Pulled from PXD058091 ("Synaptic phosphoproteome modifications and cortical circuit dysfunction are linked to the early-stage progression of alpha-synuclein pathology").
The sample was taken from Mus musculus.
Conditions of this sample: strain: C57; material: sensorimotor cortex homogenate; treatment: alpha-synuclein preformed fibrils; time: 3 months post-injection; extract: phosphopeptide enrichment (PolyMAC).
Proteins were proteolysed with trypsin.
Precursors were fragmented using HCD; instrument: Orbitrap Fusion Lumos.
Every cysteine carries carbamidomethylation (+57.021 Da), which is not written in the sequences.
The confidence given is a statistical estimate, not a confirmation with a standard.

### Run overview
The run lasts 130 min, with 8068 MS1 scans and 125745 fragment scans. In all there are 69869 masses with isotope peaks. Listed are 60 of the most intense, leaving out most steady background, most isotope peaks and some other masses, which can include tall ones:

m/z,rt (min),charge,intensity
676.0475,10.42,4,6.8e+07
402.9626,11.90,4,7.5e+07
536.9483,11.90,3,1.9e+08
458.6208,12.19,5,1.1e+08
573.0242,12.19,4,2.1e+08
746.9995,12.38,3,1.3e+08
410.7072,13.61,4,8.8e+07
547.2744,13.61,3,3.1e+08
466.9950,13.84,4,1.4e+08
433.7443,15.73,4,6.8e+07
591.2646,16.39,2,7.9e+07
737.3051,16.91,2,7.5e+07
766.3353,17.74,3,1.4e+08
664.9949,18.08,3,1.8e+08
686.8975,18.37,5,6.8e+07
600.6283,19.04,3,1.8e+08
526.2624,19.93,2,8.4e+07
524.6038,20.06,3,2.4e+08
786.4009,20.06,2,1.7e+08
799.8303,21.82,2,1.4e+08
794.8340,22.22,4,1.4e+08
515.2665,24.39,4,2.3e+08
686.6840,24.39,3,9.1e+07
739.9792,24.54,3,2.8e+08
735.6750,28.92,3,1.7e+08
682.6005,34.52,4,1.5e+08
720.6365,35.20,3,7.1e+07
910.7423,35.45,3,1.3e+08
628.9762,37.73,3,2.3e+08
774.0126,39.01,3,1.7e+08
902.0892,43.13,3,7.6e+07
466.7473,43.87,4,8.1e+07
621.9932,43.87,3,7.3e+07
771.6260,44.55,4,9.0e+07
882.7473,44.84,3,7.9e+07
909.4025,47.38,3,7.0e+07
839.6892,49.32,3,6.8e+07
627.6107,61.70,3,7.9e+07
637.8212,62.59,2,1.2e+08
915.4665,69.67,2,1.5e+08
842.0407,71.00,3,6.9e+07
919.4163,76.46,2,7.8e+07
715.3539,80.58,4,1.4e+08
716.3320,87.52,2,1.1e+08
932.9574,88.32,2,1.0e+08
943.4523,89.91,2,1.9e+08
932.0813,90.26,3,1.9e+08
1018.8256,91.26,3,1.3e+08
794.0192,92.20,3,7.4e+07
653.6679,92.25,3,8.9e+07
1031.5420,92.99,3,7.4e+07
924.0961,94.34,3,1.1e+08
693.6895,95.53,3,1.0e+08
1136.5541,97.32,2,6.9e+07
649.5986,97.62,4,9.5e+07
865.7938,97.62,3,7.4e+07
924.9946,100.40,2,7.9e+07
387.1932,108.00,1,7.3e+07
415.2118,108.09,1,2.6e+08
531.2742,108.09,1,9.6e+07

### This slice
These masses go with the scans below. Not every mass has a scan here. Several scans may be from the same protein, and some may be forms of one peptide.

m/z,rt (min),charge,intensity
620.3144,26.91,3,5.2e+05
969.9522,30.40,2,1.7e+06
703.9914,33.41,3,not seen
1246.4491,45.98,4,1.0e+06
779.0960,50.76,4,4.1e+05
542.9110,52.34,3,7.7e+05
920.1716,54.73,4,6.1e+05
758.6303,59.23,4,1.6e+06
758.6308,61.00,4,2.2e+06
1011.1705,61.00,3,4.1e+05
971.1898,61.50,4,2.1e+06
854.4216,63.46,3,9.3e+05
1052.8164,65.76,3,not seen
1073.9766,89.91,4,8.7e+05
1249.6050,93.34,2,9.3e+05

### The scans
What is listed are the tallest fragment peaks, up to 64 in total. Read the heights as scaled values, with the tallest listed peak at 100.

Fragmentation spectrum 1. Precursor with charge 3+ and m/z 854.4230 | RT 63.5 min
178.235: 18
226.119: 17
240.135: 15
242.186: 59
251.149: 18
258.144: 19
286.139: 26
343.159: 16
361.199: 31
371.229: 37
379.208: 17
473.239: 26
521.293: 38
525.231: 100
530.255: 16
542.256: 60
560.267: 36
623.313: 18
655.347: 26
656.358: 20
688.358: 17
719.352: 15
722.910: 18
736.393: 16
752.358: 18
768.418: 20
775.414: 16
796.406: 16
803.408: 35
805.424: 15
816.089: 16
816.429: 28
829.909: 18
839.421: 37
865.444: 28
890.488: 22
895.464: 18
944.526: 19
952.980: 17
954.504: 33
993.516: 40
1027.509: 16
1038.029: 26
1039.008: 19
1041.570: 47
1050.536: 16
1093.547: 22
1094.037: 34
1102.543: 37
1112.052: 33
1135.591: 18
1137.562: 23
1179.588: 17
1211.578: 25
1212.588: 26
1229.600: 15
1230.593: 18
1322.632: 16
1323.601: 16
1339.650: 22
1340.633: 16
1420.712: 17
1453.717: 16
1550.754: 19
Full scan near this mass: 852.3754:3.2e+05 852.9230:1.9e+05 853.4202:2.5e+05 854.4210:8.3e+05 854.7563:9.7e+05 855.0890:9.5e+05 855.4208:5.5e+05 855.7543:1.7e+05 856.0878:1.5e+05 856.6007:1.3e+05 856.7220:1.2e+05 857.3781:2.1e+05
Rank 1: LKEGLDISHLQGQEELLSS[Phospho]QEK (about even, 50%); LKEGLDISHLQGQEELLS[Phospho]SQEK (less likely, 10%)
Localization is not certain.
Protein: Solute carrier family 12 member 2 (Slc12a2, P55012), if the peptide is right
Peaks accounted for (best match): 242.186 -> b2; 258.144 -> y2-H2O; 371.229 -> b3; 473.239 -> y4-H3PO4; 560.267 -> y5-H3PO4; 656.358 -> b6; 839.421 -> b15++; 1229.600 -> y11-H3PO4; 1230.593 -> y11-H3PO4 iso1

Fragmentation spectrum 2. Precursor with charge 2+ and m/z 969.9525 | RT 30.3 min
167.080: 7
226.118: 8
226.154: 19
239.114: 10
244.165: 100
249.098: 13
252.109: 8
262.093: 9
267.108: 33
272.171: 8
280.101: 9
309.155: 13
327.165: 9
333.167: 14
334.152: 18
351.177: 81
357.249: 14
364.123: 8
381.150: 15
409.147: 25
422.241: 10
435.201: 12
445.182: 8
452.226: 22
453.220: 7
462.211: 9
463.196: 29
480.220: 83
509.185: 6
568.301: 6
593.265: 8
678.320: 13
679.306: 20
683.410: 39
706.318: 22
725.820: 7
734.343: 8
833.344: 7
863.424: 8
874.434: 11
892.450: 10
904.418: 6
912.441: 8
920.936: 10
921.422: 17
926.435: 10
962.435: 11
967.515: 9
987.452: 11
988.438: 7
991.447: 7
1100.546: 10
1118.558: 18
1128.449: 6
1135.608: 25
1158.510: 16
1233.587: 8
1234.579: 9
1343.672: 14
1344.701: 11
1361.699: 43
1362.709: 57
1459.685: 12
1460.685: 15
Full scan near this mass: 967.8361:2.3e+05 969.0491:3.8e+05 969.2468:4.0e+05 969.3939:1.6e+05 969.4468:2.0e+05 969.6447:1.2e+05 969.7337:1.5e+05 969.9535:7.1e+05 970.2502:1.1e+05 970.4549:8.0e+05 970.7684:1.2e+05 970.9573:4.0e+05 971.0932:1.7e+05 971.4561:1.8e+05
Rank 1: VNHEPEPASGAS[Phospho]PGATIPK (more likely than not, 75%); VNHEPEPAS[Phospho]GASPGATIPK (less likely, 15%)
Localization is not certain.
Protein: Myc box-dependent-interacting protein 1 (Bin1, O08539)
Peaks accounted for (best match): 226.118 -> int(PGA); 226.154 -> y2-H2O; 239.114 -> int(HE-CO); 244.165 -> y2; 249.098 -> int(HE-H2O); 252.109 -> int(NH); 267.108 -> int(HE); 327.165 -> int(PGAT); 333.167 -> b3-H2O; 334.152 -> b3-NH3; 351.177 -> b3; 357.249 -> y3; 381.150 -> int(NHE); 452.226 -> a4; 462.211 -> b4-H2O; 463.196 -> b4-NH3; 480.220 -> b4; 678.320 -> a6; 683.410 -> y7; 706.318 -> b6; 904.418 -> y9-NH3; 967.515 -> y11-H3PO4; 1135.608 -> y13-H3PO4; 1158.510 -> b12-H3PO4; 1233.587 -> y13; 1361.699 -> y15-H3PO4; 1362.709 -> y15-H3PO4 iso1; 1459.685 -> y15; 1460.685 -> y15 iso1

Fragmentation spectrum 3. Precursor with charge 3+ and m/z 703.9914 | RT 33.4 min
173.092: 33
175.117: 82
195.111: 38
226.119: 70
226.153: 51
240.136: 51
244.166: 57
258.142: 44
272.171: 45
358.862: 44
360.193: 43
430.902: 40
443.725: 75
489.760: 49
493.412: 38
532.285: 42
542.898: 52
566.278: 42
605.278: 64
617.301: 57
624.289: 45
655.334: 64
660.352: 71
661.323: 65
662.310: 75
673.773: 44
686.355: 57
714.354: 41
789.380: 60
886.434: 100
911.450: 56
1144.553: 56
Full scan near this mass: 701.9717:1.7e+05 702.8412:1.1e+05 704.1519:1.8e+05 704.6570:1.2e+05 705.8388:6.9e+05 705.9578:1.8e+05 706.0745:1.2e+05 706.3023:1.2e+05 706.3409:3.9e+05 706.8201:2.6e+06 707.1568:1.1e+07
Rank 1: CPLRS[Phospho]PVYGNPQETAQGR (more likely than not, 80%); CPLRSPVY[Phospho]GNPQETAQGR (less likely, 5%)
Localization is not certain.
Protein: Sorting nexin 25 (Snx25, E9Q1K0)
Peaks accounted for (best match): 175.117 -> y1; 360.193 -> y3; 443.725 -> y8++; 532.285 -> y5; 661.323 -> y6; 789.380 -> y7; 886.434 -> y8

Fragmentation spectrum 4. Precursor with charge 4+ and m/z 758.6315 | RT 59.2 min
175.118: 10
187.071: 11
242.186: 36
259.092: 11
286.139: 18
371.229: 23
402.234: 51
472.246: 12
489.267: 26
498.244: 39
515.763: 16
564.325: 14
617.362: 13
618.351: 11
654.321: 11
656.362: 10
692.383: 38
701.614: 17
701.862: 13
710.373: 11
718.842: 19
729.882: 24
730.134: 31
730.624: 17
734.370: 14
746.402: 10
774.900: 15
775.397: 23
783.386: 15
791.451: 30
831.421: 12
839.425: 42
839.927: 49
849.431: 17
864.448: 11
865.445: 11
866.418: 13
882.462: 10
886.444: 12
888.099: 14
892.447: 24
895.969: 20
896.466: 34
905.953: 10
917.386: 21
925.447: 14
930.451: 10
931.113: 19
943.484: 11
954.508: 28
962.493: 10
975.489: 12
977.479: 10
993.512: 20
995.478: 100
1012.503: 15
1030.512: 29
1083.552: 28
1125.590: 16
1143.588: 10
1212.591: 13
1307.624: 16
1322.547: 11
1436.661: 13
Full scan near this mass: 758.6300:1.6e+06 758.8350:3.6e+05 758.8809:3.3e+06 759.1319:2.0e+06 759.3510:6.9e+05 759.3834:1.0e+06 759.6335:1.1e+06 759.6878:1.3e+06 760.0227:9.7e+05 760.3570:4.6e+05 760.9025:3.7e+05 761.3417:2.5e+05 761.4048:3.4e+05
Rank 1: LKEGLDISHLQGQEELLSS[Phospho]QEKSPGTK (highly likely, 95%)
Protein: Solute carrier family 12 member 2 (Slc12a2, P55012)
Peaks accounted for: 242.186 -> b2; 286.139 -> int(GLD); 371.229 -> b3; 402.234 -> y4; 489.267 -> y5; 515.763 -> y10-H3PO4++; 617.362 -> y6; 656.362 -> b6; 701.862 -> b13-NH3++; 746.402 -> y7; 774.900 -> b14++; 775.397 -> b14++ iso1; 839.425 -> b15++; 839.927 -> b15++ iso1; 895.969 -> b16++; 896.466 -> b16++ iso1; 943.484 -> y9-H3PO4; 1030.512 -> y10-H3PO4

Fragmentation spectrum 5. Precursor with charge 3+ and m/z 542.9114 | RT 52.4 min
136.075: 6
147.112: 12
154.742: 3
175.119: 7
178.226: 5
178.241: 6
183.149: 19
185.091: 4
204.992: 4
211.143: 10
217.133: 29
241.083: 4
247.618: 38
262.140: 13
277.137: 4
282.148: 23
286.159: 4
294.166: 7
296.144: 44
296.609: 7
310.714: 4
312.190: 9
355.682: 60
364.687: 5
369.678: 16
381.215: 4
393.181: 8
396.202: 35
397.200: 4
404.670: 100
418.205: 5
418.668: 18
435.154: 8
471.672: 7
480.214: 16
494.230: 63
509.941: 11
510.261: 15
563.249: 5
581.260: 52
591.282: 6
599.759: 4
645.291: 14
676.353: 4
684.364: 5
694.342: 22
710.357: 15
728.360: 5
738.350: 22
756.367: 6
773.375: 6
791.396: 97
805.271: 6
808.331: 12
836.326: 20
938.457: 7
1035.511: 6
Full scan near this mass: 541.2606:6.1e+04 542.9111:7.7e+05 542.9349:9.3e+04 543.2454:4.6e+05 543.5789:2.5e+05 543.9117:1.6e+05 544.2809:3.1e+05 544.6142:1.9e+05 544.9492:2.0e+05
Rank 1: HRMS[Phospho]PFPLTSMDK (almost certain, 99%)
Protein: Gephyrin (Gphn, Q8BUV3)
Peaks accounted for: 147.112 -> y1; 183.149 -> int(PL-CO); 211.143 -> int(PL); 247.618 -> b4-H3PO4++; 262.140 -> y2; 277.137 -> b2-NH3; 294.166 -> b2; 296.144 -> b5-H3PO4++; 296.609 -> b4++; 312.190 -> int(PLT); 369.678 -> b6-H3PO4++; 393.181 -> y3; 396.202 -> y7++; 418.205 -> b7-H3PO4++; 418.668 -> b6++; 435.154 -> int(TSMD); 480.214 -> y4; 494.230 -> b4-H3PO4; 563.249 -> y5-H2O; 581.260 -> y5; 591.282 -> b5-H3PO4; 645.291 -> int(PLTSMD); 694.342 -> y6; 738.350 -> b6-H3PO4; 773.375 -> y7-H2O; 791.396 -> y7; 808.331 -> a6; 836.326 -> b6; 938.457 -> y8; 1035.511 -> y9

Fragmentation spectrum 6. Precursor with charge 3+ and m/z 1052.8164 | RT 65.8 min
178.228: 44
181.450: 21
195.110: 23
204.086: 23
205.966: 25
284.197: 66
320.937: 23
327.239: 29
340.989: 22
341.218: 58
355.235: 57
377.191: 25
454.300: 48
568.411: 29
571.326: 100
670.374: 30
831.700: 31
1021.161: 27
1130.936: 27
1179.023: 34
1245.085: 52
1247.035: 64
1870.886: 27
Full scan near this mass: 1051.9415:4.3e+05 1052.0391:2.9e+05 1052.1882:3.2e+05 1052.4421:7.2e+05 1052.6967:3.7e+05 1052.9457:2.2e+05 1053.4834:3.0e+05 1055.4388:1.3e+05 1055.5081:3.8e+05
Rank 1: LGLAVIHGEAQCTELDMDDGRHS[Phospho]PPMVK (about even, 55%); LGLAVIHGEAQCT[Phospho]ELDMDDGRHSPPMVK (less likely, 5%)
Localization is not certain.
Protein: Phosphoribosyl pyrophosphate synthase-associated protein 1 (Prpsap1, Q9D0M1), if the peptide is right
Peaks accounted for (best match): 284.197 -> b3; 327.239 -> a4; 341.218 -> int(GLAV); 355.235 -> b4; 454.300 -> b5; 571.326 -> y5

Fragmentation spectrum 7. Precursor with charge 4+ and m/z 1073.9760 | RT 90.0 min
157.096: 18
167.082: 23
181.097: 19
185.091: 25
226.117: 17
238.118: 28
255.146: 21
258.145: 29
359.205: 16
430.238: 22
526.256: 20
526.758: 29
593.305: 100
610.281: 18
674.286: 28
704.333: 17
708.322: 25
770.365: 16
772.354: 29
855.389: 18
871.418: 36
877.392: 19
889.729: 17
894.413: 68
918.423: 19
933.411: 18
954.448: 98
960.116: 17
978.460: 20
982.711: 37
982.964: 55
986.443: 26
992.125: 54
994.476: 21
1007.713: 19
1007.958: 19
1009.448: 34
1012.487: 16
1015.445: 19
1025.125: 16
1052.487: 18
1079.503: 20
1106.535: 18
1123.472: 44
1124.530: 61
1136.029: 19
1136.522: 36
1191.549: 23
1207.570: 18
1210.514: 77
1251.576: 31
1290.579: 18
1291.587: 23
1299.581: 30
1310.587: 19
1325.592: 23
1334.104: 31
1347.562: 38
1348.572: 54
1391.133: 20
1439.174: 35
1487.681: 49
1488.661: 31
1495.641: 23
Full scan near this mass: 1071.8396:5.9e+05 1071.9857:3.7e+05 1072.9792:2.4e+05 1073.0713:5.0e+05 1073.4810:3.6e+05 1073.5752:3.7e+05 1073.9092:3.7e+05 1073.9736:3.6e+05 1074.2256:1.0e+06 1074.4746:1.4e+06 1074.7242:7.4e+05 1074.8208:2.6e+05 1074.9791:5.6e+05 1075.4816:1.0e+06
Rank 1: GLPSAGSKEDVT[Phospho]PPLS[Phospho]PDDLKYIEEFHSNDWDYASPR (less likely, 25%); GLPS[Phospho]AGSKEDVTPPLS[Phospho]PDDLKYIEEFHSNDWDYASPR (less likely, 10%); GLPS[Phospho]AGSKEDVT[Phospho]PPLSPDDLKYIEEFHSNDWDYASPR (less likely, 10%); GLPSAGS[Phospho]KEDVTPPLS[Phospho]PDDLKYIEEFHSNDWDYASPR (less likely, 10%)
Localization is not certain.
Protein: Microtubule cross-linking factor 1 (Mtcl1, Q3UHU5), if the peptide is right
Peaks accounted for (best match): 255.146 -> y2-NH3; 359.205 -> y3; 430.238 -> y4; 593.305 -> y5; 674.286 -> y11++; 708.322 -> y6; 877.392 -> y7-NH3; 894.413 -> y7; 933.411 -> y15++; 1009.448 -> y8; 1123.472 -> y9; 1210.514 -> y10; 1290.579 -> y21-NH3++; 1347.562 -> y11; 1348.572 -> y11 iso1; 1391.133 -> b25-H2O++

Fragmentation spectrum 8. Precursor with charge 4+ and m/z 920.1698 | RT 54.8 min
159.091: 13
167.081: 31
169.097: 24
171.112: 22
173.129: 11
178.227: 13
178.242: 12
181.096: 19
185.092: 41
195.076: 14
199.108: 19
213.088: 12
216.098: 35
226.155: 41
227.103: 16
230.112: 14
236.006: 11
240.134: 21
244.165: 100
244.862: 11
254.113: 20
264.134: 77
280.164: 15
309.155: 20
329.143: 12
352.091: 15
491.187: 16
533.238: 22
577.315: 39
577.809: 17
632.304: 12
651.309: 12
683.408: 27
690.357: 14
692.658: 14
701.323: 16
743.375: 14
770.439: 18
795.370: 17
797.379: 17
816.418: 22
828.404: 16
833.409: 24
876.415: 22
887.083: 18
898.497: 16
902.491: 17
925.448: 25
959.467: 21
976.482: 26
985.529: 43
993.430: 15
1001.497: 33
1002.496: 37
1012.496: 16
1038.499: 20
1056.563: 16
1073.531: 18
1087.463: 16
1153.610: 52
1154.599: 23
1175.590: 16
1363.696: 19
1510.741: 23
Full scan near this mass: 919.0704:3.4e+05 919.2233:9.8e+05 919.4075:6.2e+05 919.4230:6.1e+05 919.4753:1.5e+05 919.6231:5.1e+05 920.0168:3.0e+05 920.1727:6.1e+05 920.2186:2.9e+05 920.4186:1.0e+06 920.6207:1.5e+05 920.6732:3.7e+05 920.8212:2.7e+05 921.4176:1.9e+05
Rank 1: SPS[Phospho]PPPDGS[Phospho]PAATPEIRVNHEPEPASGASPGATIPK via the M+2 peak (less likely, 25%); S[Phospho]PSPPPDGS[Phospho]PAATPEIRVNHEPEPASGASPGATIPK via the M+2 peak (less likely, 20%); SPSPPPDGS[Phospho]PAAT[Phospho]PEIRVN[Deamidated]HEPEPASGASPGATIPK via the M+1 peak (less likely, 15%); SPS[Phospho]PPPDGSPAAT[Phospho]PEIRVNHEPEPASGASPGATIPK via the M+2 peak (less likely, 10%)
Protein: Myc box-dependent-interacting protein 1 (Bin1, O08539), if the peptide is right
Peaks accounted for (best match): 167.081 -> b2-H2O; 185.092 -> b2; 216.098 -> int(ASG); 226.155 -> y2-H2O; 230.112 -> int(GAT); 240.134 -> int(PAA); 244.165 -> y2; 254.113 -> b3-H3PO4; 352.091 -> b3; 577.315 -> y13++; 683.408 -> y7; 690.357 -> y15++; 770.439 -> y8; 898.497 -> y10; 985.529 -> y11; 1056.563 -> y12; 1153.610 -> y13

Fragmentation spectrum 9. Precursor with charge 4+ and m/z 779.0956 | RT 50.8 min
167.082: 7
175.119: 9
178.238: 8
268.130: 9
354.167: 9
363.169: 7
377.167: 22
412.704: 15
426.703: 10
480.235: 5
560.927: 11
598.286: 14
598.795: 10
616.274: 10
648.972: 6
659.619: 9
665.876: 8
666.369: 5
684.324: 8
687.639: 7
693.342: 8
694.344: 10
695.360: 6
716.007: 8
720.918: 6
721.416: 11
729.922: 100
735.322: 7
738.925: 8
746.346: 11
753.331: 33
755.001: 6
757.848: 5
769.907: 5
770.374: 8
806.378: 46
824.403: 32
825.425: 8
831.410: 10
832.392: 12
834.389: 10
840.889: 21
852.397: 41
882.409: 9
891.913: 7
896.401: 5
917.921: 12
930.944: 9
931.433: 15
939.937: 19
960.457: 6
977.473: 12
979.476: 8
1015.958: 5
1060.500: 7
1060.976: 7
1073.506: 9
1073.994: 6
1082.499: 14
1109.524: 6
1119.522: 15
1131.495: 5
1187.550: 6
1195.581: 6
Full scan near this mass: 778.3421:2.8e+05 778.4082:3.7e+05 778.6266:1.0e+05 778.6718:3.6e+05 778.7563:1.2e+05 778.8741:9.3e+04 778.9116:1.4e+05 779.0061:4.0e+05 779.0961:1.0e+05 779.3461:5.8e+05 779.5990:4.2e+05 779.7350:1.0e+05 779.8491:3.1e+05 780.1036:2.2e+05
Rank 1: EGTGRDHVPSTPTS[Phospho]PFGDSMESSTELRR (highly likely, 90%)
Protein: Microtubule cross-linking factor 1 (Mtcl1, Q3UHU5)
Peaks accounted for: 175.119 -> y1; 377.167 -> b7++; 426.703 -> b8++; 598.286 -> y10++; 616.274 -> b6; 659.619 -> y17+++; 684.324 -> y12++; 735.322 -> b7-H2O; 753.331 -> b7; 757.848 -> y13++; 806.378 -> y14++; 824.403 -> a8; 834.389 -> b8-H2O; 840.889 -> y15-H3PO4++; 852.397 -> b8; 931.433 -> b9-H2O; 939.937 -> y17-H3PO4++; 1082.499 -> y20-H3PO4++; 1119.522 -> b11-H2O; 1131.495 -> y20++; 1195.581 -> y10

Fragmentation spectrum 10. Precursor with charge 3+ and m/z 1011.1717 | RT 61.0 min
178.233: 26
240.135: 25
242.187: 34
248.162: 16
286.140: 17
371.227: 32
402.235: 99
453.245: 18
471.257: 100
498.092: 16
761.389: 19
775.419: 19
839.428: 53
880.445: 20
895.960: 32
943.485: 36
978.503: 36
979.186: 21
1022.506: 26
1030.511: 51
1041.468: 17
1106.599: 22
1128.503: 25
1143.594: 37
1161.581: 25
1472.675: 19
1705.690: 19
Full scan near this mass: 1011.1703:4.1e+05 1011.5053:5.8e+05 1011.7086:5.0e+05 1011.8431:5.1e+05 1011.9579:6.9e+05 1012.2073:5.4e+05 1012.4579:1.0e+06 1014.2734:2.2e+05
Same neutral mass as scan 4, in a different charge state, but 2 min later. A modification may sit on another residue here, which would move the fragments between the two sites. Shared peaks include scan 4's b2, b3, b15++, b16++ and y4.
Rank 1: LKEGLDISHLQGQEELLSSQEKS[Phospho]PGTK (highly likely, 90%)
Protein: Solute carrier family 12 member 2 (Slc12a2, P55012)
Peaks accounted for: 242.187 -> b2; 248.162 -> y2; 286.140 -> int(GLD); 371.227 -> b3; 402.235 -> y4; 471.257 -> y5-H3PO4; 839.428 -> b15++; 895.960 -> b16++; 943.485 -> y9-H3PO4; 978.503 -> parent-H3PO4+++; 1030.511 -> y10-H3PO4; 1041.468 -> y9; 1106.599 -> b10; 1128.503 -> y10; 1143.594 -> y11-H3PO4

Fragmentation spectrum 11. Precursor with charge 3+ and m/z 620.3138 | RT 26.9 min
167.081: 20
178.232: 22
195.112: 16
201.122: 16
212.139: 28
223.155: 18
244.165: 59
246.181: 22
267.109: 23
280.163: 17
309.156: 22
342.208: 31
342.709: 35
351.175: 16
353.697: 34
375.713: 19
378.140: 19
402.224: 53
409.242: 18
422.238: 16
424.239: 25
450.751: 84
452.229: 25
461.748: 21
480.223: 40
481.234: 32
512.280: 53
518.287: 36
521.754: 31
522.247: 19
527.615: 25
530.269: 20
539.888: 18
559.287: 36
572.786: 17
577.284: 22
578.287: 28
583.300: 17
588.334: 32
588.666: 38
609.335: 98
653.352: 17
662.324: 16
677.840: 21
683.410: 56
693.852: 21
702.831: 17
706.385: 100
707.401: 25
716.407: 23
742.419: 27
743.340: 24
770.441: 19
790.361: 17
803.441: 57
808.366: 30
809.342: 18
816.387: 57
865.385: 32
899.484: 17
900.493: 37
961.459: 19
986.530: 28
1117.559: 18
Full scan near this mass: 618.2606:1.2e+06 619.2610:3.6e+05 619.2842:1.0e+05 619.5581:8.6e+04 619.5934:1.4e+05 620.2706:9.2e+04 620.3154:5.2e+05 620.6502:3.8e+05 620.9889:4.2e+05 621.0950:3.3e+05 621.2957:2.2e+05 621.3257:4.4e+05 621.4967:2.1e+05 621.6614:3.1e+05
Rank 1: VNHEPEPASGASPGATIPK (highly likely, 90%)
Protein: Myc box-dependent-interacting protein 1 (Bin1, O08539)
Peaks accounted for: 244.165 -> y2; 342.208 -> y7++; 351.175 -> b3; 452.229 -> a4; 480.223 -> b4; 577.284 -> b5; 683.410 -> y7; 743.340 -> b16-NH3++; 770.441 -> y8

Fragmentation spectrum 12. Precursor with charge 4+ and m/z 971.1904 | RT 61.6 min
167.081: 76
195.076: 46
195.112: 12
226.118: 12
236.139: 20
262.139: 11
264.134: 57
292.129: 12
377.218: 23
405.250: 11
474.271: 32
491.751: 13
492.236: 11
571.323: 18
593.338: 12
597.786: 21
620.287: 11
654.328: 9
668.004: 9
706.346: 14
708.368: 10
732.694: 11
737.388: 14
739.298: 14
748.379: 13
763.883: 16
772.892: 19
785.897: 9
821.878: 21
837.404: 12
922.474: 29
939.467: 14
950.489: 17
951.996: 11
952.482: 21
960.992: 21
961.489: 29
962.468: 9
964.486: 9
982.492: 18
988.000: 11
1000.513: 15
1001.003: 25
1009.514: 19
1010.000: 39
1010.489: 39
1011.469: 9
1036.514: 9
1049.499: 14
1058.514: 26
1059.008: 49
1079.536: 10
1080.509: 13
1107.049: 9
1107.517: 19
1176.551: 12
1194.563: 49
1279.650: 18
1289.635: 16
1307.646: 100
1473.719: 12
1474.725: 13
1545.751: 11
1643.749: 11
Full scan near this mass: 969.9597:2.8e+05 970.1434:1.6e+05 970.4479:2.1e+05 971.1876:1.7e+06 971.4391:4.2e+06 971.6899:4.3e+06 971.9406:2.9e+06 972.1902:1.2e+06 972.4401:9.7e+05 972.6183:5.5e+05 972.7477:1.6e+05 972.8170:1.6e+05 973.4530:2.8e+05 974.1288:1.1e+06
Rank 1: VKEVHDELEDLPS[Phospho]PPPPLS[Phospho]PPPTTS[Phospho]PHKQTEDK (more likely than not, 80%); VKEVHDELEDLPS[Phospho]PPPPLS[Phospho]PPPT[Phospho]TSPHKQTEDK (less likely, 10%); VKEVHDELEDLPS[Phospho]PPPPLS[Phospho]PPPTT[Phospho]SPHKQTEDK (less likely, 10%)
Localization is not certain.
Protein: Gephyrin (Gphn, Q8BUV3)
Peaks accounted for (best match): 195.112 -> int(PP); 262.139 -> y2; 405.250 -> int(PPPL); 491.751 -> y8++; 492.236 -> y4; 593.338 -> b5; 597.786 -> b10++; 620.287 -> y5; 654.328 -> b11++; 708.368 -> b6; 748.379 -> y6; 772.892 -> y14-H3PO4++; 785.897 -> b14-H3PO4++; 821.878 -> y14++; 837.404 -> b7; 950.489 -> b8; 964.486 -> y8-H2O; 982.492 -> y8; 988.000 -> b18-H3PO4++; 1058.514 -> y19-H3PO4++; 1059.008 -> y19-H3PO4++ iso1; 1079.536 -> b9; 1176.551 -> b10-H2O; 1194.563 -> b10; 1279.650 -> a11; 1289.635 -> b11-H2O; 1307.646 -> b11; 1473.719 -> b13-H3PO4; 1474.725 -> b13-H3PO4 iso1

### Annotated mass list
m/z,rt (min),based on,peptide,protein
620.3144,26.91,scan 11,VNHEPEPASGASPGATIPK,Bin1
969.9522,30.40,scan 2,VNHEPEPASGAS[Phospho]PGATIPK (site uncertain),Bin1
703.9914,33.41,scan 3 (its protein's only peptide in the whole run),CPLRS[Phospho]PVYGNPQETAQGR (site uncertain),Snx25 (rests on one peptide)
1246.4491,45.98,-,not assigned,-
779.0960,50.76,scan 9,EGTGRDHVPSTPTS[Phospho]PFGDSMESSTELRR,Mtcl1
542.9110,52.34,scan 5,HRMS[Phospho]PFPLTSMDK,Gphn
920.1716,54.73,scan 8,SPS[Phospho]PPPDGS[Phospho]PAATPEIRVNHEPEPASGASPGATIPK via the M+2 peak (only a guess),"Bin1, if the peptide is right"
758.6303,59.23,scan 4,LKEGLDISHLQGQEELLSS[Phospho]QEKSPGTK,Slc12a2
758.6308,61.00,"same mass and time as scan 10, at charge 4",LKEGLDISHLQGQEELLSSQEKS[Phospho]PGTK,Slc12a2
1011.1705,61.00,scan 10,LKEGLDISHLQGQEELLSSQEKS[Phospho]PGTK,Slc12a2
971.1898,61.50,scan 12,VKEVHDELEDLPS[Phospho]PPPPLS[Phospho]PPPTTS[Phospho]PHKQTEDK (site uncertain),Gphn
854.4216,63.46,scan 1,LKEGLDISHLQGQEELLSS[Phospho]QEK (uncertain),"Slc12a2, if the peptide is right"
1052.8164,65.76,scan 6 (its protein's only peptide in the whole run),LGLAVIHGEAQCTELDMDDGRHS[Phospho]PPMVK (uncertain),"Prpsap1, if the peptide is right (rests on one peptide)"
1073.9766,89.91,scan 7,GLPSAGSKEDVT[Phospho]PPLS[Phospho]PDDLKYIEEFHSNDWDYASPR (only a guess),"Mtcl1, if the peptide is right"
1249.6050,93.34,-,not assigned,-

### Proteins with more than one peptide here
- Scans 5 and 12: 2 peptides of Gephyrin (Gphn, Q8BUV3). These scans cover residues 176-208 and 349-361 of its 769 residues.